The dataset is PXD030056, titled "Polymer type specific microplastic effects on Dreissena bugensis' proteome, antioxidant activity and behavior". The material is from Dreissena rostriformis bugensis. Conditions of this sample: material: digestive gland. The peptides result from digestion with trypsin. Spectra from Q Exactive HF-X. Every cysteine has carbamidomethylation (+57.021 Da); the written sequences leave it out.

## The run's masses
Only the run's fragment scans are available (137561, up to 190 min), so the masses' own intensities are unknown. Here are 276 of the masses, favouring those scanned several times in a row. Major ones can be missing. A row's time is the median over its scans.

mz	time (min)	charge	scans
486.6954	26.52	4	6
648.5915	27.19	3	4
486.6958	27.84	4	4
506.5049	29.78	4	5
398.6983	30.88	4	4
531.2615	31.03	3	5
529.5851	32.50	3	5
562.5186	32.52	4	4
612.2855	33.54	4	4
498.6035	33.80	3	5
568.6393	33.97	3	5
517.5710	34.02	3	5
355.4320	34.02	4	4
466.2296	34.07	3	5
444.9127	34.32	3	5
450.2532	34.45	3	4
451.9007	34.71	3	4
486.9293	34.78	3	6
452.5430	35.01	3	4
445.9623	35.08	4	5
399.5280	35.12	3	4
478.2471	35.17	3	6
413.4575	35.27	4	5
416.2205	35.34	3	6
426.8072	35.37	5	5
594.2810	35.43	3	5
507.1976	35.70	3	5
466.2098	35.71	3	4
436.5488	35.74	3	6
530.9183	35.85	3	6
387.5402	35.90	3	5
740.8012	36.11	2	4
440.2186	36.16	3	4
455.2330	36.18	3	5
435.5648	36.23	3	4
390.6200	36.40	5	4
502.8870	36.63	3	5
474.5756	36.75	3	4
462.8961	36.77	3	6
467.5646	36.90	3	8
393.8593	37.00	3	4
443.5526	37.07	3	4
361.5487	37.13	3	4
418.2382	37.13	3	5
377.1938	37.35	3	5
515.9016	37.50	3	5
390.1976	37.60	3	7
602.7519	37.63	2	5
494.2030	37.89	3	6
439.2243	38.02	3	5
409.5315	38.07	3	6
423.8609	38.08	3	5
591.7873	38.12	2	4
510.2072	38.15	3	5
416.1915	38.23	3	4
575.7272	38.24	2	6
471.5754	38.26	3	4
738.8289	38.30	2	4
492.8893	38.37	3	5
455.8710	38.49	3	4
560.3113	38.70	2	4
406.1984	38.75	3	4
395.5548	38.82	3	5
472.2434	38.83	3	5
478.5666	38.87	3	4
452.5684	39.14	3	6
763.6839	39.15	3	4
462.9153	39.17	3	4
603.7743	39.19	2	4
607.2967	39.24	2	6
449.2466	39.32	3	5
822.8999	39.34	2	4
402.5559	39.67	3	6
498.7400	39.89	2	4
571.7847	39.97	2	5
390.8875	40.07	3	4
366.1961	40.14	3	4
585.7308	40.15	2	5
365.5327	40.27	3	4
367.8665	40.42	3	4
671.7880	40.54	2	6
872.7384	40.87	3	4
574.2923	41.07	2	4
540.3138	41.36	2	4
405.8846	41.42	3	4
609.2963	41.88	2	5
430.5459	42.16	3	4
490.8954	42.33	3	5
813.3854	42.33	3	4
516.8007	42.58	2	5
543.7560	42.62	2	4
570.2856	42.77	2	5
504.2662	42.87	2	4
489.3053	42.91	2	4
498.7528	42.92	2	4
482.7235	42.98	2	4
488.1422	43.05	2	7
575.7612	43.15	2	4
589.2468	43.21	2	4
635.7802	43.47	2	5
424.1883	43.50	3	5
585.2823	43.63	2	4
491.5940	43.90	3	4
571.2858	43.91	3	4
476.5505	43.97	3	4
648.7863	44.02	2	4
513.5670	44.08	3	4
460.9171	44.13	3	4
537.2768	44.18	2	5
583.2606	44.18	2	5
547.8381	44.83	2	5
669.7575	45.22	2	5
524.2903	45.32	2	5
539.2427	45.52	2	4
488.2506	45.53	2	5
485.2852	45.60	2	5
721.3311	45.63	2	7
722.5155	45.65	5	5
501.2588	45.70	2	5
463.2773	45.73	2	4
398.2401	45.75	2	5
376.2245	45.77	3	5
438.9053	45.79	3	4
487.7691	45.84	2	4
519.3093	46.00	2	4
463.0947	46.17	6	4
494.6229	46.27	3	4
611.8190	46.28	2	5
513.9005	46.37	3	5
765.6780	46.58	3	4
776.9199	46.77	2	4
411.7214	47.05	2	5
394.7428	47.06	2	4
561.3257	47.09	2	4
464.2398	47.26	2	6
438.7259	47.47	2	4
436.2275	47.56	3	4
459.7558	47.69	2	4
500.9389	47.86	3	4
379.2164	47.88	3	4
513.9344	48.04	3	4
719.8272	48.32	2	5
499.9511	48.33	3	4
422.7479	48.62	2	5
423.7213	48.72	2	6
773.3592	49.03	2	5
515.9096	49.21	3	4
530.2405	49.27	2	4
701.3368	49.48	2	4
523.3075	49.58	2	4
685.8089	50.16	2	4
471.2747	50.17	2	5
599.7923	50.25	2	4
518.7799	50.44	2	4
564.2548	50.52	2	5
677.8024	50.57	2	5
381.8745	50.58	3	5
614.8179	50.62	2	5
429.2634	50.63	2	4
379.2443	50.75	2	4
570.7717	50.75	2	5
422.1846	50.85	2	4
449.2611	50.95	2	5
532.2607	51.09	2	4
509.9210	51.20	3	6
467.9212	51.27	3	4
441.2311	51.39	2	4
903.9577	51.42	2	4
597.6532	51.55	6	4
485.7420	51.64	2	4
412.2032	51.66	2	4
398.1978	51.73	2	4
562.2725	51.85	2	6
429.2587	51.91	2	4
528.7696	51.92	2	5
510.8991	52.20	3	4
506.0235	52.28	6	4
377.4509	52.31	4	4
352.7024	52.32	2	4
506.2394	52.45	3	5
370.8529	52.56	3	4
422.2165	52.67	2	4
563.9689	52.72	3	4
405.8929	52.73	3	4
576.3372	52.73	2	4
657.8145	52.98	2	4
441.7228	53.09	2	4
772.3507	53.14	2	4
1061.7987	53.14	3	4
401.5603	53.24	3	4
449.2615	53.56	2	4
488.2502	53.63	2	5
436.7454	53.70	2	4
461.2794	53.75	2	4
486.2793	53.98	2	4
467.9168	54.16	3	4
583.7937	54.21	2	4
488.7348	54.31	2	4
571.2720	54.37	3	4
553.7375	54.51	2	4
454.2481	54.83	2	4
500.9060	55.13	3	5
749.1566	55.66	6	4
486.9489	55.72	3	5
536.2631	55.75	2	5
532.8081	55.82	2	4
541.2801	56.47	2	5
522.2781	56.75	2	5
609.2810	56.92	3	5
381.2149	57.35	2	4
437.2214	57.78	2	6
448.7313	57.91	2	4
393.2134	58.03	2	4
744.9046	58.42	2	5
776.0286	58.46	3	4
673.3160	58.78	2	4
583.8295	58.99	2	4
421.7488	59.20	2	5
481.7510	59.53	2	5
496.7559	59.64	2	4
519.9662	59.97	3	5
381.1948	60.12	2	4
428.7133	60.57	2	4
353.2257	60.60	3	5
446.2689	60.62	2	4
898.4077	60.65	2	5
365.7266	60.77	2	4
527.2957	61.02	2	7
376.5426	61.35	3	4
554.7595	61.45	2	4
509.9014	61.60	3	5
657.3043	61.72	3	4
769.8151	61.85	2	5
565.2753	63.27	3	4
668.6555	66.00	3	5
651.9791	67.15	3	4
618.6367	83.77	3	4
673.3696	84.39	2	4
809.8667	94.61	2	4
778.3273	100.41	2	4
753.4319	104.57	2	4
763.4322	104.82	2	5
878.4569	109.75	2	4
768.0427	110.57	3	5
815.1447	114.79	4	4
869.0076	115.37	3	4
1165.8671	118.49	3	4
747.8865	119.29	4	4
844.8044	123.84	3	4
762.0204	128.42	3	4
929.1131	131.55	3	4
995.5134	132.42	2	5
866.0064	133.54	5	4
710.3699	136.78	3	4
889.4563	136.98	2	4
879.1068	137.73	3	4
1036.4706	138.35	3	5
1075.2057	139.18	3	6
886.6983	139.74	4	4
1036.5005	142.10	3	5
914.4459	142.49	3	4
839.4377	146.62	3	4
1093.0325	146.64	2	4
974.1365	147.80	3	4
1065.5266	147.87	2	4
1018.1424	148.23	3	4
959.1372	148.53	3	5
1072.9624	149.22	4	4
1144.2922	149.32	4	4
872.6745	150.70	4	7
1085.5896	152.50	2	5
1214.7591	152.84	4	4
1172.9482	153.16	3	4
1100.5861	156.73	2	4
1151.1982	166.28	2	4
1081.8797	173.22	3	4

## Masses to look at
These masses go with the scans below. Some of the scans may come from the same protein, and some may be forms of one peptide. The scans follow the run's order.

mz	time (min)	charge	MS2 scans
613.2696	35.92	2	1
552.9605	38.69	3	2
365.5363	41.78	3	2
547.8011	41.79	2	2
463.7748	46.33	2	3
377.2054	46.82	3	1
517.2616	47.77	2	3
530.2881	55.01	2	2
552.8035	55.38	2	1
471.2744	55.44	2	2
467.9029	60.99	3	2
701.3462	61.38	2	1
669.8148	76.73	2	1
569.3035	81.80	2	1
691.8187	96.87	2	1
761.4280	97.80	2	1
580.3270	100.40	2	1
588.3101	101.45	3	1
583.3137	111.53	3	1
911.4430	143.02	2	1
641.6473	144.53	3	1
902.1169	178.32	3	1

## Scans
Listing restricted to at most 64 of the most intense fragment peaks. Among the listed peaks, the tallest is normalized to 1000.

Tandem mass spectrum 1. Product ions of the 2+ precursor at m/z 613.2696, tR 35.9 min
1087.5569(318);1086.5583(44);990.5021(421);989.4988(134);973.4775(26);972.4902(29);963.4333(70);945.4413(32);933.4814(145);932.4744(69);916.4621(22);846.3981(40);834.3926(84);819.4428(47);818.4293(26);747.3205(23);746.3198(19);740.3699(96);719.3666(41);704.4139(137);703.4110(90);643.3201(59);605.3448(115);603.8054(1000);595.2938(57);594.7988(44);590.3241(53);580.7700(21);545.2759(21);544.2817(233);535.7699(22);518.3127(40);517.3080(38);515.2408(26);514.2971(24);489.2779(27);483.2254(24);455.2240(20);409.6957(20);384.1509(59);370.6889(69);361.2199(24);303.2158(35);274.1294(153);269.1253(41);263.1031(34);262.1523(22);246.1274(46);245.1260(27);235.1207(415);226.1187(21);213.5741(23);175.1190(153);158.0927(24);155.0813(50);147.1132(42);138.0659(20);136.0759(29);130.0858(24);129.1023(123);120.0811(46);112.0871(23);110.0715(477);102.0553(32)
What each peak is: y(1) at 175.1190, y(2) at 303.2158, y(4) at 489.2779, y(5) at 590.3241, y(6) at 719.3666, y(7) at 834.3926, y(8) at 963.4333, b(2) at 263.1031, y(1)-NH3 at 158.0927, E immonium at 102.0553, R-NH3 immonium at 112.0871, F immonium at 120.0811
Matches:
- DFEDETGEKR (confidence 0.90)

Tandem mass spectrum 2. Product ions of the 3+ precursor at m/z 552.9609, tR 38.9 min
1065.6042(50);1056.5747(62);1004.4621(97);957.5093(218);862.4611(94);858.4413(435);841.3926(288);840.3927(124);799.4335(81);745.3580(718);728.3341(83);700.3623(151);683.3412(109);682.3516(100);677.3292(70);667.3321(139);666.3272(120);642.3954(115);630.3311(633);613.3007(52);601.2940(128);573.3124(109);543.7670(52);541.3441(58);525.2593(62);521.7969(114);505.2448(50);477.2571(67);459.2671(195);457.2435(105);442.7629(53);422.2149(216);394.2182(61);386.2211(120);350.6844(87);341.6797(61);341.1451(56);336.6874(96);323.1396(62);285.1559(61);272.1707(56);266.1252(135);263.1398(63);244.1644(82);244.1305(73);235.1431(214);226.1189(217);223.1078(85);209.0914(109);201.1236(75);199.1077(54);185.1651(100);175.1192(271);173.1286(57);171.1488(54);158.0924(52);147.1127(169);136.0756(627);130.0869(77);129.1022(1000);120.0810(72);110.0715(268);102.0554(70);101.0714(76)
What each peak is: y(1) at 175.1192, y(4) at 459.2671, y(5) at 573.3124, y(6) at 630.3311, y(7) at 745.3580, y(8) at 858.4413, y(9) at 957.5093, y(10) at 1056.5747, b(2) at 244.1305, b(5) at 601.2940, b(6) at 700.3623, b(6)++ at 350.6844, b(7) at 799.4335, y(1)-NH3 at 158.0924, y(6)-NH3 at 613.3007, y(7)-NH3 at 728.3341, b(2)-H2O at 226.1189, b(3)-H2O at 341.1451, b(6)-H2O at 682.3516, b(6)-NH3 at 683.3412, b(6)-H2O++ at 341.6797, internal GQV at 285.1559, internal DNKV at 457.2435, Q immonium at 101.0714
Matches:
- DKDNKVVLDGNGQVR (confidence 0.98)

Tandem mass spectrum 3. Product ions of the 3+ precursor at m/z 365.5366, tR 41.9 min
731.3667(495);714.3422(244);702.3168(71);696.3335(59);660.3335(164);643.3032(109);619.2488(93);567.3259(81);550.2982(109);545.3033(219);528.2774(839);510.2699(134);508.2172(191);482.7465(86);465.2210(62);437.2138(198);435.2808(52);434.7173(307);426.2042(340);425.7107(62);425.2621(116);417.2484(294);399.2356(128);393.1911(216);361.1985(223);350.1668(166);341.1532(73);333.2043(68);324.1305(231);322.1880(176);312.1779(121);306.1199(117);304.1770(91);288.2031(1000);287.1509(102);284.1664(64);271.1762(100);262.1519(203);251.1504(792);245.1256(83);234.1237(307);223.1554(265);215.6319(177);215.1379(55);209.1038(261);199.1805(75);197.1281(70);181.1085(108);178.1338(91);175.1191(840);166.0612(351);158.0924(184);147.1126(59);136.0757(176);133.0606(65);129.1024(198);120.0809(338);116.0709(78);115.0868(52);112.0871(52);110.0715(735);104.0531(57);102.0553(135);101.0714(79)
What each peak is: y(1) at 175.1191, y(2) at 288.2031, y(3) at 417.2484, y(4) at 545.3033, y(5) at 660.3335, y(6) at 731.3667, y(7)++ at 434.7173, b(5) at 550.2982, y(1)-NH3 at 158.0924, y(2)-NH3 at 271.1762, y(3)-H2O at 399.2356, y(4)-NH3 at 528.2774, y(5)-NH3 at 643.3032, y(6)-NH3 at 714.3422, y(7)-H2O++ at 425.7107, y(7)-NH3++ at 426.2042, y(8)-NH3++ at 482.7465, a(2) at 199.1805, internal HA-CO at 181.1085, internal HA at 209.1038, internal LH-CO at 223.1554, internal LH at 251.1504, internal LHA at 322.1880, internal HAD at 324.1305, internal LHAD at 437.2138, Q immonium at 101.0714, E immonium at 102.0553, H immonium at 110.0715, R-NH3 immonium at 112.0871
Matches:
- LLHADQEIR (confidence 0.99)

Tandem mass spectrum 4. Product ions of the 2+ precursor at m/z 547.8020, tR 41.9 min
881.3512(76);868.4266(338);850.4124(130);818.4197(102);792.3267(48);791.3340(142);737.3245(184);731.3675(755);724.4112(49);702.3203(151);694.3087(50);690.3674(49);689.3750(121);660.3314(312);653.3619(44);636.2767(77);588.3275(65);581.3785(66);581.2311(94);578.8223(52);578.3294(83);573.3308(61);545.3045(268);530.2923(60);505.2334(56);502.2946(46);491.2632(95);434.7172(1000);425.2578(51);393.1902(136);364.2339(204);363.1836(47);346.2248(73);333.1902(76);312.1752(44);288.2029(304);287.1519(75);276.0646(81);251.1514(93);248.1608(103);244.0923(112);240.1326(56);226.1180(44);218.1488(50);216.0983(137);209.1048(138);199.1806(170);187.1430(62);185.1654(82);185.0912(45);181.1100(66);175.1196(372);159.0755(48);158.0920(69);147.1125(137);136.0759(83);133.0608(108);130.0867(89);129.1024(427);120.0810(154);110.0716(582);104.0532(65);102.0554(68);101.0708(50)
The same neutral mass as scan 3, at another charge and at about the same time. Shared peaks include scan 3's y(1), y(2), y(4), y(5), y(6) and y(7)++.
What each peak is: y(1) at 175.1196, y(2) at 288.2029, y(4) at 545.3045, y(5) at 660.3314, y(6) at 731.3675, y(7) at 868.4266, y(7)++ at 434.7172, y(8)++ at 491.2632, b(3) at 364.2339, y(1)-NH3 at 158.0920, y(7)-H2O at 850.4124, b(3)-H2O at 346.2248, a(2) at 199.1806, internal HA-CO at 181.1100, internal HA at 209.1048, internal DQ-CO at 216.0983, internal DQ at 244.0923, internal LH at 251.1514, Q immonium at 101.0708, E immonium at 102.0554, H immonium at 110.0716
Matches:
- LLHADQEIR (confidence 0.99)

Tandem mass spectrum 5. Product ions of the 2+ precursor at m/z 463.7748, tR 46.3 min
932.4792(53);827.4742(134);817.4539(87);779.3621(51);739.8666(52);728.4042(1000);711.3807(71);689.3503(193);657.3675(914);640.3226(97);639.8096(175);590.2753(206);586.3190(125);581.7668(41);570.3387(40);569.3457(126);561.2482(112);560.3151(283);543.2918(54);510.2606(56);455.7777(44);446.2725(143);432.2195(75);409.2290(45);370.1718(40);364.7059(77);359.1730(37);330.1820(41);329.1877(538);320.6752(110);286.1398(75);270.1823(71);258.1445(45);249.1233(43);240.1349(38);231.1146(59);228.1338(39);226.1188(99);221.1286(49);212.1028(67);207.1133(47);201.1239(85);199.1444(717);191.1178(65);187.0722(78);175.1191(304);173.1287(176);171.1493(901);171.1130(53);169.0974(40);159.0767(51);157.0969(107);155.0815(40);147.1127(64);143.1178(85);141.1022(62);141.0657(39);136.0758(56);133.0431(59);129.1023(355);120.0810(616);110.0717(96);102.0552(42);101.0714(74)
What each peak is: y(1) at 175.1191, y(4) at 446.2725, y(5) at 560.3151, y(6) at 657.3675, y(6)++ at 329.1877, y(7) at 728.4042, y(7)++ at 364.7059, y(8) at 827.4742, b(2) at 199.1444, b(3) at 270.1823, y(5)-NH3 at 543.2918, y(6)-NH3++ at 320.6752, y(7)-NH3 at 711.3807, a(2) at 171.1493, internal SA-H2O at 141.0657, internal AP-CO at 141.1022, internal VA-CO at 143.1178, internal SA at 159.0767, internal AP at 169.0974, internal VA at 171.1130, internal PN at 212.1028, internal APNS at 370.1718
Matches:
- VVAPNSALR (confidence 0.99)

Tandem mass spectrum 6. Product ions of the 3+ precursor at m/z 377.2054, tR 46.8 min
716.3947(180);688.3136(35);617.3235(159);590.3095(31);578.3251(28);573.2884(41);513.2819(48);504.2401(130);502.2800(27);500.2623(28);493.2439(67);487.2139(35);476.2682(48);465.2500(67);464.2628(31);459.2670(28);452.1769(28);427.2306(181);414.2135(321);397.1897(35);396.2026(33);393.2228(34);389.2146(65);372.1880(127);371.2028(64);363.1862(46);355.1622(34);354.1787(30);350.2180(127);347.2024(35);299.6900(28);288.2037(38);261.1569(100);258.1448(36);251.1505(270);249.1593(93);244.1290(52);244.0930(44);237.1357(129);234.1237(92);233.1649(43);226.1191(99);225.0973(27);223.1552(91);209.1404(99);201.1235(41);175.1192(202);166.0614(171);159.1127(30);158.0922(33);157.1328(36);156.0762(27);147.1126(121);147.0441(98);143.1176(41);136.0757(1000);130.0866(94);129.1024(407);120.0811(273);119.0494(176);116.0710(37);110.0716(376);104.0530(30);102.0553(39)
What each peak is: y(1) at 147.1126, y(2) at 261.1569, y(3) at 389.2146, y(4) at 504.2401, y(5) at 617.3235, y(6) at 716.3947, y(7)++ at 427.2306, b(3) at 414.2135, b(4) at 513.2819, b(6)++ at 371.2028, y(1)-H2O at 129.1024, y(1)-NH3 at 130.0866, y(2)-NH3 at 244.1290, y(3)-NH3 at 372.1880, y(4)-NH3 at 487.2139, b(3)-H2O at 396.2026, a(2) at 249.1593, internal HV-CO at 209.1404, internal IH-CO at 223.1552, internal HV at 237.1357, internal DQ at 244.0930, internal IH at 251.1505, internal IHV at 350.2180, H immonium at 110.0716, Y immonium at 136.0757
Matches:
- YIHVLDQNK (confidence 0.99)

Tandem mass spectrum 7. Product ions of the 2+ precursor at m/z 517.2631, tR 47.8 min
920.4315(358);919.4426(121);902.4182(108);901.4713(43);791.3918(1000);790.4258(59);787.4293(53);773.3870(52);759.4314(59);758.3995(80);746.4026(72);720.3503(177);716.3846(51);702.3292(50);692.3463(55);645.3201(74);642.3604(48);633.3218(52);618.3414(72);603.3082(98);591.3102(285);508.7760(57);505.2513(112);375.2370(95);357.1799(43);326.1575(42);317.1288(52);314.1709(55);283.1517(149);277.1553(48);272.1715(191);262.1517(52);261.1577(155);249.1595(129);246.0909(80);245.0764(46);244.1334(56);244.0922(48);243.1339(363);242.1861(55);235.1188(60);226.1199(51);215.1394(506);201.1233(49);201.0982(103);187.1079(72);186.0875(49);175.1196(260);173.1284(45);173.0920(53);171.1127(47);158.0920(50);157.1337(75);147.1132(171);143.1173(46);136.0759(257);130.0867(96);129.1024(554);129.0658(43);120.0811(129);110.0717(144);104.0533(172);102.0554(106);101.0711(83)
What each peak is: y(1) at 175.1196, y(2) at 262.1517, y(3) at 375.2370, y(5) at 591.3102, y(6) at 720.3503, y(7) at 791.3918, y(8) at 920.4315, b(2) at 243.1339, b(3) at 314.1709, y(1)-NH3 at 158.0920, y(4)-NH3++ at 244.1334, y(7)-H2O at 773.3870, y(8)-H2O at 902.4182, a(2) at 215.1394, internal LS-CO at 173.1284, internal LS at 201.1233, E immonium at 102.0554
Matches:
- IEAESELSR (confidence 0.99)

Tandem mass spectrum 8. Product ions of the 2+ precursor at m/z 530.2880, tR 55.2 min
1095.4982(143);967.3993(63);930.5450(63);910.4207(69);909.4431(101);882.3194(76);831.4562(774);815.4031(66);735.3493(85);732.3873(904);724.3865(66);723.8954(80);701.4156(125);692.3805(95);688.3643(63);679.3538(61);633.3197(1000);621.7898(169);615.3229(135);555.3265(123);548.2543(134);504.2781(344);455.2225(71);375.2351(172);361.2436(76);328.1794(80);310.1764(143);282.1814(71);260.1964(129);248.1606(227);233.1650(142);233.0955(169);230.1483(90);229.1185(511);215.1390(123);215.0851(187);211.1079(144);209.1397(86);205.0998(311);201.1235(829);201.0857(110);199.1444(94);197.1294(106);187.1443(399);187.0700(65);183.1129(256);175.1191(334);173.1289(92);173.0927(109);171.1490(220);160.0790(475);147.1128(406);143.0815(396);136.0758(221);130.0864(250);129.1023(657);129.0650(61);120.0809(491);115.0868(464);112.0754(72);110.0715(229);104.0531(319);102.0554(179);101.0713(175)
What each peak is: y(1) at 175.1191, y(3) at 375.2351, y(4) at 504.2781, y(5) at 633.3197, y(6) at 732.3873, y(7) at 831.4562, b(2) at 229.1185, b(2)-H2O at 211.1079, b(3)-H2O at 310.1764, a(1) at 102.0554, a(2) at 201.1235
Matches:
- EVVVEETVR (confidence 0.99)
Apparently also in the isolation window: MTIFGEGCHGHLTK, charge 3, m/z 529.92; its peaks: y(1) at 147.1128, b(2) at 233.0955, y(2) at 248.1606, y(3) at 361.2436, y(5) at 555.3265, y(6) at 692.3805, y(10) at 1095.4982

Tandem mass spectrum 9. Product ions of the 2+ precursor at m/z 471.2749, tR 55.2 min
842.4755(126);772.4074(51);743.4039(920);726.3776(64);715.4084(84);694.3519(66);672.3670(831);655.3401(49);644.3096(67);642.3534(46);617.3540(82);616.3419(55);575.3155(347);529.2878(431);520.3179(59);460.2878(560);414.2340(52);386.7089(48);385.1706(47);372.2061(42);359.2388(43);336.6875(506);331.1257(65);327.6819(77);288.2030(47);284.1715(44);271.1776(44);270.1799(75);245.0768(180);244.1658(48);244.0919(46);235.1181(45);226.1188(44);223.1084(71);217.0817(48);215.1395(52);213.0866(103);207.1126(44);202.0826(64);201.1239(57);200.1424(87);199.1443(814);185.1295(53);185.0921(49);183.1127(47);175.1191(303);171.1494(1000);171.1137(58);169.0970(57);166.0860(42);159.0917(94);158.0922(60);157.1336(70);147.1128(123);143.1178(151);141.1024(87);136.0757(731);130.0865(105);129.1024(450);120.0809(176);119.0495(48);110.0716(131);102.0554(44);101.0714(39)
What each peak is: y(1) at 175.1191, y(2) at 288.2030, y(3) at 359.2388, y(4) at 460.2878, y(5) at 575.3155, y(6) at 672.3670, y(6)++ at 336.6875, y(7) at 743.4039, y(7)++ at 372.2061, y(8) at 842.4755, b(2) at 199.1443, b(3) at 270.1799, y(1)-NH3 at 158.0922, y(2)-NH3 at 271.1776, y(6)-NH3 at 655.3401, y(6)-H2O++ at 327.6819, y(7)-NH3 at 726.3776, a(2) at 171.1494, internal AP-CO at 141.1024, internal VA-CO at 143.1178, internal AL-CO at 157.1336, internal AP at 169.0970, internal VA at 171.1137, internal PN[Deamidated]-CO at 185.0921, internal AL at 185.1295, internal PN[Deamidated] at 213.0866, internal N[Deamidated]T at 217.0817, internal APN[Deamidated]T at 385.1706
Matches:
- VVAPN[Deamidated]TALR (confidence 0.99)

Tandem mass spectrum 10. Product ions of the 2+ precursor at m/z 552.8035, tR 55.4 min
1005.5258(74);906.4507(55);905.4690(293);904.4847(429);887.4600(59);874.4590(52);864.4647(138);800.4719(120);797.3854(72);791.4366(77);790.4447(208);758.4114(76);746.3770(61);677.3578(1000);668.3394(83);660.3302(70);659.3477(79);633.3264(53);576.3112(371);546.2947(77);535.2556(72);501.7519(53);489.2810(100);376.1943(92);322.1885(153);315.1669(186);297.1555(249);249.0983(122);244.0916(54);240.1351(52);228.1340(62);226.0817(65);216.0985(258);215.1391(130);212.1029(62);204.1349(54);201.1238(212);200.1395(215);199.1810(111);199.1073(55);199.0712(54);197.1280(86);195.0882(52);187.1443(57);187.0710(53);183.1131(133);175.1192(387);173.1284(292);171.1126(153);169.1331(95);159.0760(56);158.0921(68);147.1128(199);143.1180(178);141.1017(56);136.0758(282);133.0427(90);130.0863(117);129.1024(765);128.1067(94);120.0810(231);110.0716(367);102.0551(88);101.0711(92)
What each peak is: y(1) at 175.1192, y(3) at 376.1943, y(4) at 489.2810, y(5) at 576.3112, y(6) at 677.3578, y(7) at 790.4447, y(8) at 904.4847, y(9) at 1005.5258, b(2) at 201.1238, b(3) at 315.1669, y(1)-NH3 at 158.0921, y(6)-H2O at 659.3477, y(6)-NH3 at 660.3302, y(8)-NH3 at 887.4600, b(2)-H2O at 183.1131, b(3)-H2O at 297.1555, a(2) at 173.1284, internal IT-CO at 187.1443, internal IT-H2O at 197.1280, internal NI-CO at 200.1395, internal IT at 215.1391, internal TN at 216.0985, internal NI at 228.1340
Matches:
- VTNITSLSNR (confidence 0.99)

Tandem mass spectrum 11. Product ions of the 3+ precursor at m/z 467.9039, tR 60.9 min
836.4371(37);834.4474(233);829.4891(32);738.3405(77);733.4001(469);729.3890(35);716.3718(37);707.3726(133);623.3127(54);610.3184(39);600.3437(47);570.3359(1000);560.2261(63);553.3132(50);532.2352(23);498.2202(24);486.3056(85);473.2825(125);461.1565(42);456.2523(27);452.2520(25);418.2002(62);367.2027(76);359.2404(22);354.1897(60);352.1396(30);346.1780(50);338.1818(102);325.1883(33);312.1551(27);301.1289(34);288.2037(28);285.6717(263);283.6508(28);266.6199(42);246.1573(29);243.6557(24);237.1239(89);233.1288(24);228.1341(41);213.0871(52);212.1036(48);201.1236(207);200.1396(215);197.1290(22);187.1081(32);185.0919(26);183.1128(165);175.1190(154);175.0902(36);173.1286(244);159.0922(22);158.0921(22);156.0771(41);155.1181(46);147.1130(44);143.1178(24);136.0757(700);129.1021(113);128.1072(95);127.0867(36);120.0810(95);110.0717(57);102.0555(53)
What each peak is: y(1) at 175.1190, y(2) at 288.2037, y(4) at 486.3056, y(4)++ at 243.6557, y(5) at 600.3437, y(6) at 729.3890, b(2) at 301.1289, b(3) at 461.1565, b(4) at 560.2261, y(1)-NH3 at 158.0921, b(8)-H2O++ at 498.2202, a(4) at 532.2352, E immonium at 102.0555, H immonium at 110.0717, Y immonium at 136.0757
Matches:
- HYCVIENPTIR (confidence 0.99)

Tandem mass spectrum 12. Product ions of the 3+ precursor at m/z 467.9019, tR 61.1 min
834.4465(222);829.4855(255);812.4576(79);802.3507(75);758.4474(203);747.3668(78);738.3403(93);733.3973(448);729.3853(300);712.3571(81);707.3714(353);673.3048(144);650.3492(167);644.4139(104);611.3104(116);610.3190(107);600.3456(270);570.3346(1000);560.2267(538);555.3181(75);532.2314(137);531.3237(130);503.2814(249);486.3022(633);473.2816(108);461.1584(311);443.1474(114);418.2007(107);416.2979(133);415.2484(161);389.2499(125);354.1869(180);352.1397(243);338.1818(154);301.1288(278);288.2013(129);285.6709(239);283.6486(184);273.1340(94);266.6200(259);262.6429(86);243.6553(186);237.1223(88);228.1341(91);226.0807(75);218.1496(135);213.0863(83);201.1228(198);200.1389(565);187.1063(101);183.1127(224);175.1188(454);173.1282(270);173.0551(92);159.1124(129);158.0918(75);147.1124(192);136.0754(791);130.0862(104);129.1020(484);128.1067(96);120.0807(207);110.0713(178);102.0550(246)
The same precursor as scan 11 and at about the same time. The peaks in common include that scan's b(3), b(4), y(1), y(2), y(4), y(4)++, y(5) and y(6).
What each peak is: y(1) at 175.1188, y(2) at 288.2013, y(3) at 389.2499, y(4) at 486.3022, y(4)++ at 243.6553, y(5) at 600.3456, y(6) at 729.3853, b(2) at 301.1288, b(3) at 461.1584, b(4) at 560.2267, b(5) at 673.3048, b(6) at 802.3507, y(1)-NH3 at 158.0918, y(6)-NH3 at 712.3571, b(3)-H2O at 443.1474, a(2) at 273.1340, a(4) at 532.2314, E immonium at 102.0550, H immonium at 110.0713, Y immonium at 136.0754
Matches:
- HYCVIENPTIR (confidence 0.99)
Apparently also in the isolation window: VKENAGEESVANLDKLR, charge 4, m/z 468.75; its peaks: y(3) at 416.2979, y(4) at 531.3237, y(6) at 758.4474, y(7) at 829.4855

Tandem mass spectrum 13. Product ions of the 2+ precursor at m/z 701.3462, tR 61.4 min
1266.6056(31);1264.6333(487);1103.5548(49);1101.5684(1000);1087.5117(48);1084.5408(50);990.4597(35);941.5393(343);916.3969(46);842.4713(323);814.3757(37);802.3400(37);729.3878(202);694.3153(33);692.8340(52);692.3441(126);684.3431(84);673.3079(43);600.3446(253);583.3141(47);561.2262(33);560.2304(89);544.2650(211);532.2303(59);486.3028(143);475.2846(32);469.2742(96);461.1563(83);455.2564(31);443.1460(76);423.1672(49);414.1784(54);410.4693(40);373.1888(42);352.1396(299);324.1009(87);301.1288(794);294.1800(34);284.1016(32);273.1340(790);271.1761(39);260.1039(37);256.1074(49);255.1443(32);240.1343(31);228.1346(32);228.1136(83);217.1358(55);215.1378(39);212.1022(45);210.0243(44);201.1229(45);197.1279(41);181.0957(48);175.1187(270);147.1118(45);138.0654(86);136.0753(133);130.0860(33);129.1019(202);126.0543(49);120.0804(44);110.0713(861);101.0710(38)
The same neutral mass as scan 12, in a different charge state and at about the same time. Recurring here: scan 12's b(2), b(3), b(4), b(5), y(1), y(4), y(5) and y(6).
What each peak is: y(1) at 175.1187, y(4) at 486.3028, y(5) at 600.3446, y(6) at 729.3878, y(7) at 842.4713, y(8) at 941.5393, y(9) at 1101.5684, y(10) at 1264.6333, b(2) at 301.1288, b(3) at 461.1563, b(4) at 560.2304, b(5) at 673.3079, b(7) at 916.3969, y(2)-NH3 at 271.1761, y(4)-NH3 at 469.2742, y(5)-NH3 at 583.3141, y(9)-NH3 at 1084.5408, b(3)-H2O at 443.1460, a(2) at 273.1340, a(4) at 532.2303, precursor-H2O++ at 692.3441, precursor-NH3++ at 692.8340, internal TI-H2O at 197.1279, internal NP at 212.1022, internal TI at 215.1378, internal CV at 260.1039, internal YC at 324.1009, internal CVI at 373.1888, internal YCV at 423.1672, H immonium at 110.0713, Y immonium at 136.0753
Matches:
- HYCVIENPTIR (confidence 0.90)

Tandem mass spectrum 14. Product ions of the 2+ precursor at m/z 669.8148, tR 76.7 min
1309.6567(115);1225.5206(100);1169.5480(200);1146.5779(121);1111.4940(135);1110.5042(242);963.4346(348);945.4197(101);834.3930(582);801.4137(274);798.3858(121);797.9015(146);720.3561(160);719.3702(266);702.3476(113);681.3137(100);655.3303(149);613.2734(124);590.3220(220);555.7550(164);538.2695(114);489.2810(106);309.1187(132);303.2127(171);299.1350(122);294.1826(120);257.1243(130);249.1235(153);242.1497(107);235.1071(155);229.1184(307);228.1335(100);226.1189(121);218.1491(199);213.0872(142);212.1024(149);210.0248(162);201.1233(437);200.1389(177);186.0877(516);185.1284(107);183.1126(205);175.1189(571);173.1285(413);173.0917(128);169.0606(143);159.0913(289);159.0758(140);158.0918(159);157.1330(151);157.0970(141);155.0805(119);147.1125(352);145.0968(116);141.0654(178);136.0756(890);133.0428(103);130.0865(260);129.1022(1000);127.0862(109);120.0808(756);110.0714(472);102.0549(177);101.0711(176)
Compared with scan 1, this peptide measures about 113.09 Da heavier. The peaks in common include scan 1's y(1), y(2), y(4), y(5), y(6), y(7) and y(8).
What each peak is: y(1) at 175.1189, y(2) at 303.2127, y(4) at 489.2810, y(5) at 590.3220, y(6) at 719.3702, y(7) at 834.3930, y(8) at 963.4346, y(9) at 1110.5042, y(9)++ at 555.7550, y(10) at 1225.5206, y(10)++ at 613.2734, b(2) at 229.1184, y(1)-NH3 at 158.0918, y(6)-NH3 at 702.3476, y(8)-H2O at 945.4197, a(2) at 201.1233, E immonium at 102.0549, F immonium at 120.0808
Matches:
- LDFEDETGEKR (confidence 0.99)

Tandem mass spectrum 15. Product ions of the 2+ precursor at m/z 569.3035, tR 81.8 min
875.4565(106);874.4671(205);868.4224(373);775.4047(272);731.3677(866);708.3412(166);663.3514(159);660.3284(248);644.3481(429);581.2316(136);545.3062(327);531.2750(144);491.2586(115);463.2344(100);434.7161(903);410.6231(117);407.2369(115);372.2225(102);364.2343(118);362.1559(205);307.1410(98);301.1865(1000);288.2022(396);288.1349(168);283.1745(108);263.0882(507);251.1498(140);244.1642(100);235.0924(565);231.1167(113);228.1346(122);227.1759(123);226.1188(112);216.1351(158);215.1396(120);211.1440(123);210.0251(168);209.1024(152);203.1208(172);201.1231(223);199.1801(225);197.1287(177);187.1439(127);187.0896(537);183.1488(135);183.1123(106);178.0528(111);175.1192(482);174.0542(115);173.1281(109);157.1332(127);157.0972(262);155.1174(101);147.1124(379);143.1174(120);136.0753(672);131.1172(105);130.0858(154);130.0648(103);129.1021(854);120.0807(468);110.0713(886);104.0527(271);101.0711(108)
Against scan 4, the neutral mass is about 43.00 Da heavier. Recurring here: that scan's y(1), y(2), y(4), y(5), y(6), y(7), y(7)++ and y(8)++. Moved by the same mass: that scan's b(3) to 407.2369.
What each peak is: y(1) at 175.1192, y(2) at 288.2022, y(4) at 545.3062, y(5) at 660.3284, y(6) at 731.3677, y(7) at 868.4224, y(7)++ at 434.7161, y(8)++ at 491.2586, b(1) at 157.0972, b(3) at 407.2369, a(1) at 129.1021, Q immonium at 101.0711, H immonium at 110.0713
Matches:
- [Carbamyl]-LLHADQEIR (confidence 0.85)
- anything else (confidence 0.15)

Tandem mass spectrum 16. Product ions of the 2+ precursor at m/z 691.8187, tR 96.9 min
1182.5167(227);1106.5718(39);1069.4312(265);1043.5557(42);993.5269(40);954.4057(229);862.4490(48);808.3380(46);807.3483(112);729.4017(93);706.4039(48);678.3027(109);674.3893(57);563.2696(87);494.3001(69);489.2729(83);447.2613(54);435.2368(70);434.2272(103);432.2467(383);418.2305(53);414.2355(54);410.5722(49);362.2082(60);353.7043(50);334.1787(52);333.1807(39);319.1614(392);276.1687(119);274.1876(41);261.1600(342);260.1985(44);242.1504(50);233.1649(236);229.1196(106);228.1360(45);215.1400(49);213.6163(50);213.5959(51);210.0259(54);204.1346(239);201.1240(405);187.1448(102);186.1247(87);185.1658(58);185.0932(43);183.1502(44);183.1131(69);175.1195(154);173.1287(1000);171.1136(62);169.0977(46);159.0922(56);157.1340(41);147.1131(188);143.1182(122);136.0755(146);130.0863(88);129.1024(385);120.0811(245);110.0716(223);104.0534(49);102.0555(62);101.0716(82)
What each peak is: y(1) at 147.1131, y(3) at 333.1807, y(4) at 434.2272, y(5) at 563.2696, y(6) at 678.3027, y(7) at 807.3483, y(8) at 954.4057, y(9) at 1069.4312, y(10) at 1182.5167, b(2) at 201.1240, y(1)-H2O at 129.1024, y(1)-NH3 at 130.0863, b(2)-H2O at 183.1131, a(2) at 173.1287, internal ILDF at 489.2729, E immonium at 102.0555, F immonium at 120.0811
Matches:
- SILDFEDETGEK (confidence 0.95)

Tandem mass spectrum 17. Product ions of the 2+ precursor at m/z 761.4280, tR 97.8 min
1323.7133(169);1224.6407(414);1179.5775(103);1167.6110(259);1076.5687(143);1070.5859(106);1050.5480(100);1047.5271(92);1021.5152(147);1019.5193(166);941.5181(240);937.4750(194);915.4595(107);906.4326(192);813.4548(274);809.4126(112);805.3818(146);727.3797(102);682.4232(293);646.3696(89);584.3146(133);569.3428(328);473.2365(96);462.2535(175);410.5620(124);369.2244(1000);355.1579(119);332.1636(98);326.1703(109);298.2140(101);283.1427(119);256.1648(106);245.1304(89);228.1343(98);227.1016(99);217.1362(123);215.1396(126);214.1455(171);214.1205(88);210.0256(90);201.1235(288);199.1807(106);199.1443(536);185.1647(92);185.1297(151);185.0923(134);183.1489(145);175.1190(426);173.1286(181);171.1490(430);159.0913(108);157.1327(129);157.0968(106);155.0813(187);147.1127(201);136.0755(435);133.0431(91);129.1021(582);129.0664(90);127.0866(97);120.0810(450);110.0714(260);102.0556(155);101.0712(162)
What each peak is: y(1) at 175.1190, y(3) at 369.2244, y(5) at 569.3428, y(6) at 682.4232, y(7) at 813.4548, y(8) at 941.5181, y(9) at 1070.5859, y(10) at 1167.6110, y(10)++ at 584.3146, y(11) at 1224.6407, y(12) at 1323.7133, b(2) at 199.1443, b(3) at 298.2140, y(8)-H2O++ at 462.2535, a(2) at 171.1490, internal VVG at 256.1648, Q immonium at 101.0712, E immonium at 102.0556
Matches:
- VVVGPEQMITVPPR (confidence 0.99)

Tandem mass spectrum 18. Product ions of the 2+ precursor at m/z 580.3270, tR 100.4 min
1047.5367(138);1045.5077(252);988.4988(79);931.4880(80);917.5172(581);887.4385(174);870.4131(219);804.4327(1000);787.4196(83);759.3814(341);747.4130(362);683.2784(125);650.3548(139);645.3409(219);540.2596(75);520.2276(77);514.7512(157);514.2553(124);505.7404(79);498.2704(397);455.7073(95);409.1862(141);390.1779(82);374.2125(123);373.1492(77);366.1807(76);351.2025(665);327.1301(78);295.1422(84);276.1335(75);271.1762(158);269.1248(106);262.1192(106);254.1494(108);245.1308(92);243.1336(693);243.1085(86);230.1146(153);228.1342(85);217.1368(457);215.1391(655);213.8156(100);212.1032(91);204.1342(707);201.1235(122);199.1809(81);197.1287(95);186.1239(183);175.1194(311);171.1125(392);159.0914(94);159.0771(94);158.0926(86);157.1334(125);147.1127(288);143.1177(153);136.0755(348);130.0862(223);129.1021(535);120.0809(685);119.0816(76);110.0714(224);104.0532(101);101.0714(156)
What each peak is: y(1) at 175.1194, y(5) at 650.3548, y(6) at 747.4130, y(6)++ at 374.2125, y(7) at 804.4327, y(8) at 917.5172, b(2) at 243.1336, y(1)-NH3 at 158.0926, y(2)-NH3 at 271.1762, a(2) at 215.1391, internal GPN at 269.1248, F immonium at 120.0809
Matches:
- LEIGPNTFIR (confidence 0.99)
Apparently also in the isolation window: LGTQNFFFGK, charge 2, m/z 579.80; its peaks: y(1) at 147.1127, b(2) at 171.1125, y(2) at 204.1342, y(3) at 351.2025, y(4) at 498.2704, y(5) at 645.3409, y(6) at 759.3814, y(7) at 887.4385, y(9) at 1045.5077

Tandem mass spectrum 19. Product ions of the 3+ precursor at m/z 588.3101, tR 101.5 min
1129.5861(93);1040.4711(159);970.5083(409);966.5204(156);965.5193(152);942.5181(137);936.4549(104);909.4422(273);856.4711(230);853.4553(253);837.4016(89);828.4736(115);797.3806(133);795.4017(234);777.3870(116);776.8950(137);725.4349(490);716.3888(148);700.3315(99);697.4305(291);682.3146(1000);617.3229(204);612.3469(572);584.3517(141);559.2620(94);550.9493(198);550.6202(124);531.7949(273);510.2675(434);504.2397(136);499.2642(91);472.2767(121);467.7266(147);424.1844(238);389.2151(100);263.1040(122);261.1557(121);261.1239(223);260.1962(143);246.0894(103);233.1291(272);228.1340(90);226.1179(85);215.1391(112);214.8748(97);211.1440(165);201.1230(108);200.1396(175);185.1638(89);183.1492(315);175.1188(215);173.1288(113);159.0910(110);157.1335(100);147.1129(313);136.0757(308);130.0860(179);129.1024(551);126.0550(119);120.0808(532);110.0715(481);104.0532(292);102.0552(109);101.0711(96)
Relative to scan 6, this peptide measures about 633.31 Da heavier. Shared peaks include scan 6's y(1), y(2), y(3), y(4), y(5) and y(6).
What each peak is: y(1) at 147.1129, y(2) at 261.1557, y(3) at 389.2151, y(4) at 504.2397, y(5) at 617.3229, y(6) at 716.3888, y(7) at 853.4553, y(8) at 966.5204, y(9) at 1129.5861, y(12)++ at 776.8950, b(2) at 211.1440, b(6) at 797.3806, y(1)-H2O at 129.1024, y(1)-NH3 at 130.0860, a(2) at 183.1492, internal PYY at 424.1844, internal PYYYI at 700.3315, Q immonium at 101.0711, H immonium at 110.0715, Y immonium at 136.0757
Matches:
- IPPYYYIHVLDQNK (confidence 0.99)
Apparently also in the isolation window: TRPGSLIMNIGDTFSR, charge 3, m/z 588.98; its peaks: y(1) at 175.1188, b(5) at 499.2642, y(4) at 510.2675, b(6) at 612.3469, y(6) at 682.3146, y(7) at 795.4017, b(8) at 856.4711, y(8) at 909.4422, b(9) at 970.5083

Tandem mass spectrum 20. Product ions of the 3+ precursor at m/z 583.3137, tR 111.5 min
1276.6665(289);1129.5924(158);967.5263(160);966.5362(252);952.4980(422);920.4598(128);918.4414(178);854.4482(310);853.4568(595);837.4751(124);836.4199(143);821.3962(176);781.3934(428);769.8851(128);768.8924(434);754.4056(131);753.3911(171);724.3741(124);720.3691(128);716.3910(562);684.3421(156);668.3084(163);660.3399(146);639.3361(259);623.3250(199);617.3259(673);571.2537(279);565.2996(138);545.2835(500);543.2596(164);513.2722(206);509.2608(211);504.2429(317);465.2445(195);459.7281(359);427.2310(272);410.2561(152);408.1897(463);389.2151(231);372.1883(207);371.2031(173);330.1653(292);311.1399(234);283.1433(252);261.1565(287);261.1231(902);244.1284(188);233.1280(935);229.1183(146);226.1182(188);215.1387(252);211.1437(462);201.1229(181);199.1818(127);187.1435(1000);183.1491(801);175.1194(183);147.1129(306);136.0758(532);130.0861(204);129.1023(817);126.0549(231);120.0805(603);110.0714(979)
What each peak is: y(1) at 147.1129, y(2) at 261.1565, y(3) at 389.2151, y(4) at 504.2429, y(5) at 617.3259, y(6) at 716.3910, y(7) at 853.4568, y(7)++ at 427.2310, y(8) at 966.5362, y(9) at 1129.5924, y(9)++ at 565.2996, y(10) at 1276.6665, y(11)++ at 720.3691, y(12)++ at 768.8924, y(13)+++ at 545.2835, b(2) at 211.1437, b(6) at 781.3934, y(1)-H2O at 129.1023, y(1)-NH3 at 130.0861, y(2)-NH3 at 244.1284, y(3)-H2O at 371.2031, y(3)-NH3 at 372.1883, y(7)-NH3 at 836.4199, a(2) at 183.1491, internal LD-CO at 201.1229, internal LD at 229.1183, internal PY-CO at 233.1280, internal PY at 261.1231, internal YF-CO at 283.1433, internal YF at 311.1399, internal PYF at 408.1897, internal HVLD at 465.2445, internal PYFY at 571.2537, internal PPYFY at 668.3084, internal PYFYI at 684.3421, internal PYFYIH at 821.3962, H immonium at 110.0714, F immonium at 120.0805, Y immonium at 136.0758
Matches:
- IPPYFYIHVLDQNK at M+1 (confidence 0.99)

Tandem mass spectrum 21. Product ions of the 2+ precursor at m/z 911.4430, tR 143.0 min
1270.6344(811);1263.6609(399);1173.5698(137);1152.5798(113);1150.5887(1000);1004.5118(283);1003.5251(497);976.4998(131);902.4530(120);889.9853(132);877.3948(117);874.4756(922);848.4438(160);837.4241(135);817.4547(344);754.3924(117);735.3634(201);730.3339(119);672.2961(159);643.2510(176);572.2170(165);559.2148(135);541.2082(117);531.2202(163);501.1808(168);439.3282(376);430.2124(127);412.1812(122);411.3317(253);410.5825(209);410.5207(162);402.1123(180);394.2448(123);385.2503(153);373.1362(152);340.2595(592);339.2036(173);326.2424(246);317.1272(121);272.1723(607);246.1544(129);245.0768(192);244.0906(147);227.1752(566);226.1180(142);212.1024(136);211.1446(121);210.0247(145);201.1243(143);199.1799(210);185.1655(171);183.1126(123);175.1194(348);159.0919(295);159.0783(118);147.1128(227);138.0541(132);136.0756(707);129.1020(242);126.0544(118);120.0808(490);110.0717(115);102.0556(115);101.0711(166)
What each peak is: y(1) at 175.1194, y(2) at 272.1723, y(3) at 385.2503, y(7) at 817.4547, y(8) at 874.4756, y(9) at 1003.5251, y(10) at 1150.5887, y(11) at 1263.6609, b(3) at 244.0906, b(4) at 373.1362, b(5) at 559.2148, b(6) at 672.2961, b(5)-H2O at 541.2082, a(2) at 101.0711, a(5) at 531.2202, precursor-H2O++ at 902.4530, internal IP at 211.1446, internal GPA at 226.1180, internal DE at 245.0768, E immonium at 102.0556, F immonium at 120.0808, Y immonium at 136.0756, W immonium at 159.0919
Matches:
- AGDEWLFEGPATYIPR (confidence 0.99)

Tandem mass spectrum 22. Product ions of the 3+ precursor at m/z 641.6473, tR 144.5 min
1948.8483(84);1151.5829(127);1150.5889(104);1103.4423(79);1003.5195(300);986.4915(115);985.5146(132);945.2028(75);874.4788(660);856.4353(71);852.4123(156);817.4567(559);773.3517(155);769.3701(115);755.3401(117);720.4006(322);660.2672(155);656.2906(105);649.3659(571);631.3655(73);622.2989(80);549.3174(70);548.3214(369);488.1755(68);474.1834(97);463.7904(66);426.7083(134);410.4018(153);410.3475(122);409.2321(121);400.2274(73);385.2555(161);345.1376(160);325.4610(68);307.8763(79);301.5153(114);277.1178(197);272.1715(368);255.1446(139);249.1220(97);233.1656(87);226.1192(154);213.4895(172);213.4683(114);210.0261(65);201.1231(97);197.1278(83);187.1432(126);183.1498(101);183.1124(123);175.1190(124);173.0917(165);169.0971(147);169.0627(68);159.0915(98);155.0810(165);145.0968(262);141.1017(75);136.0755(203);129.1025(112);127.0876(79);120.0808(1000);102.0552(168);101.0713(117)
Against scan 21, the neutral mass is about 101.05 Da heavier. Shared peaks include scan 21's y(1), y(2), y(3), y(7), y(8), y(9) and y(10). Moved by the same mass: scan 21's b(3) to 345.1376 (b(4) here), b(4) to 474.1834 (b(5) here), b(5) to 660.2672 (b(6) here), b(6) to 773.3517 (b(7) here).
What each peak is: y(1) at 175.1190, y(2) at 272.1715, y(3) at 385.2555, y(4) at 548.3214, y(5) at 649.3659, y(6) at 720.4006, y(7) at 817.4567, y(7)++ at 409.2321, y(8) at 874.4788, y(9) at 1003.5195, y(10) at 1150.5889, b(2) at 173.0917, b(4) at 345.1376, b(5) at 474.1834, b(6) at 660.2672, b(7) at 773.3517, y(2)-NH3 at 255.1446, y(7)-H2O++ at 400.2274, y(9)-H2O at 985.5146, y(9)-NH3 at 986.4915, b(2)-H2O at 155.0810, b(7)-H2O at 755.3401, a(2) at 145.0968, internal PA-CO at 141.1017, internal PA at 169.0971, internal GPA at 226.1192, internal FE-CO at 249.1220, internal FE at 277.1178, internal GDEW at 488.1755, E immonium at 102.0552, F immonium at 120.0808, Y immonium at 136.0755, W immonium at 159.0915, y(10) iso1 at 1151.5829
Matches:
- TAGDEWLFEGPATYIPR (confidence 0.99)

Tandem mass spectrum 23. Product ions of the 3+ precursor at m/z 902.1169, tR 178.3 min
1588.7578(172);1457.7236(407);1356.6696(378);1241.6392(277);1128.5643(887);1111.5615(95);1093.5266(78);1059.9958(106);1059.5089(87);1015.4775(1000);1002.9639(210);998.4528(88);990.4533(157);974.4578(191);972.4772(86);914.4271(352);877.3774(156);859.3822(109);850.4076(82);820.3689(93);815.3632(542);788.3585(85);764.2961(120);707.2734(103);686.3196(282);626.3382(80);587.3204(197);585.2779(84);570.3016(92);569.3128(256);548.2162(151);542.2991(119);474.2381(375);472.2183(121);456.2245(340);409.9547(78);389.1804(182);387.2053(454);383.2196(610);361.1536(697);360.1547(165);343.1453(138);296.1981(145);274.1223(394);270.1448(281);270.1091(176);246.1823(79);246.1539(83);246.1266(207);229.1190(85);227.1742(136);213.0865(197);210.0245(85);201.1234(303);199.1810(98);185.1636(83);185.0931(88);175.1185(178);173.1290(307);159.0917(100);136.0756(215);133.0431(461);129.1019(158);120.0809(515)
What each peak is: y(1) at 175.1185, y(2) at 246.1539, y(3) at 383.2196, y(5) at 585.2779, y(6) at 686.3196, y(7) at 815.3632, y(8) at 914.4271, y(9) at 1015.4775, y(10) at 1128.5643, y(11) at 1241.6392, y(12) at 1356.6696, y(13) at 1457.7236, y(14) at 1588.7578, y(17)++ at 974.4578, y(18)++ at 1002.9639, y(19)++ at 1059.5089, b(2) at 201.1234, b(3) at 361.1536, b(4) at 474.2381, b(5) at 587.3204, y(9)-NH3 at 998.4528, b(3)-H2O at 343.1453, b(4)-H2O at 456.2245, b(5)-H2O at 569.3128, a(2) at 173.1290, internal PD-CO at 185.0931, internal LL-CO at 199.1810, internal PD at 213.0865, internal LL at 227.1742, internal DI at 229.1190, internal LC-CO at 246.1266, internal GPD at 270.1091, internal LC at 274.1223, internal PDF at 360.1547, internal LCL at 387.2053, internal PDFMTD at 707.2734, F immonium at 120.0809, C(cam) immonium at 133.0431
Matches:
- SLCLLLGPDFMTDIITVETSDHAR (confidence 0.99)

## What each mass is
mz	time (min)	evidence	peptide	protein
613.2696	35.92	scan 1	DFEDETGEKR	Major vault protein (A0A9D4MVN2)
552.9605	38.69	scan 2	DKDNKVVLDGNGQVR	Major vault protein (A0A9D4MVN2)
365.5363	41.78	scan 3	LLHADQEIR	Major vault protein (A0A9D4MVN2)
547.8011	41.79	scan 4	LLHADQEIR	Major vault protein (A0A9D4MVN2)
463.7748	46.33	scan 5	VVAPNSALR	a variant or close relative of Major vault protein (A0A9D4MVN2)
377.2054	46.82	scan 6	YIHVLDQNK	Major vault protein (A0A9D4MVN2)
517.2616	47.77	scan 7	IEAESELSR	a variant or close relative of Major vault protein (A0A9D4MVN2)
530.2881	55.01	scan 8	EVVVEETVR	Major vault protein (A0A9D4MVN2)
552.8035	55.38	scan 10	VTNITSLSNR	a variant or close relative of Major vault protein (A0A9D4MVN2)
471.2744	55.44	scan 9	VVAPN[Deamidated]TALR	Major vault protein (A0A9D4MVN2)
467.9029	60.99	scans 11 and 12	HYCVIENPTIR	a variant or close relative of Major vault protein (A0A9D4MVN2)
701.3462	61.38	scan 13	HYCVIENPTIR	a variant or close relative of Major vault protein (A0A9D4MVN2)
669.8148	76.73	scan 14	LDFEDETGEKR	Major vault protein (A0A9D4MVN2)
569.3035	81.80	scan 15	[Carbamyl]-LLHADQEIR	Major vault protein (A0A9D4MVN2)
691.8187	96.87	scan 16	SILDFEDETGEK	Major vault protein (A0A9D4MVN2)
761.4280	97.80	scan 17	VVVGPEQMITVPPR	a variant or close relative of Major vault protein (A0A9D4MVN2)
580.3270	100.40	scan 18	LEIGPNTFIR	Major vault protein (A0A9D4MVN2)
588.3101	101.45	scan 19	IPPYYYIHVLDQNK	Major vault protein (A0A9D4MVN2)
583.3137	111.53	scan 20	IPPYFYIHVLDQNK at M+1	a variant or close relative of Major vault protein (A0A9D4MVN2)
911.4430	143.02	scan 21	AGDEWLFEGPATYIPR	Major vault protein (A0A9D4MVN2)
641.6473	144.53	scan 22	TAGDEWLFEGPATYIPR	Major vault protein (A0A9D4MVN2)
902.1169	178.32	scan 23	SLCLLLGPDFMTDIITVETSDHAR	a variant or close relative of Major vault protein (A0A9D4MVN2)

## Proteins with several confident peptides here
- Scans 1, 2, 3, 4, 5, 6, 7, 8, 9, 10, 11, 12, 13, 14, 15, 16, 17, 18, 19, 20, 21, 22 and 23: 19 peptides of Major vault protein (DPMN_006608, A0A9D4MVN2, Dreissena polymorpha) or of its close relatives.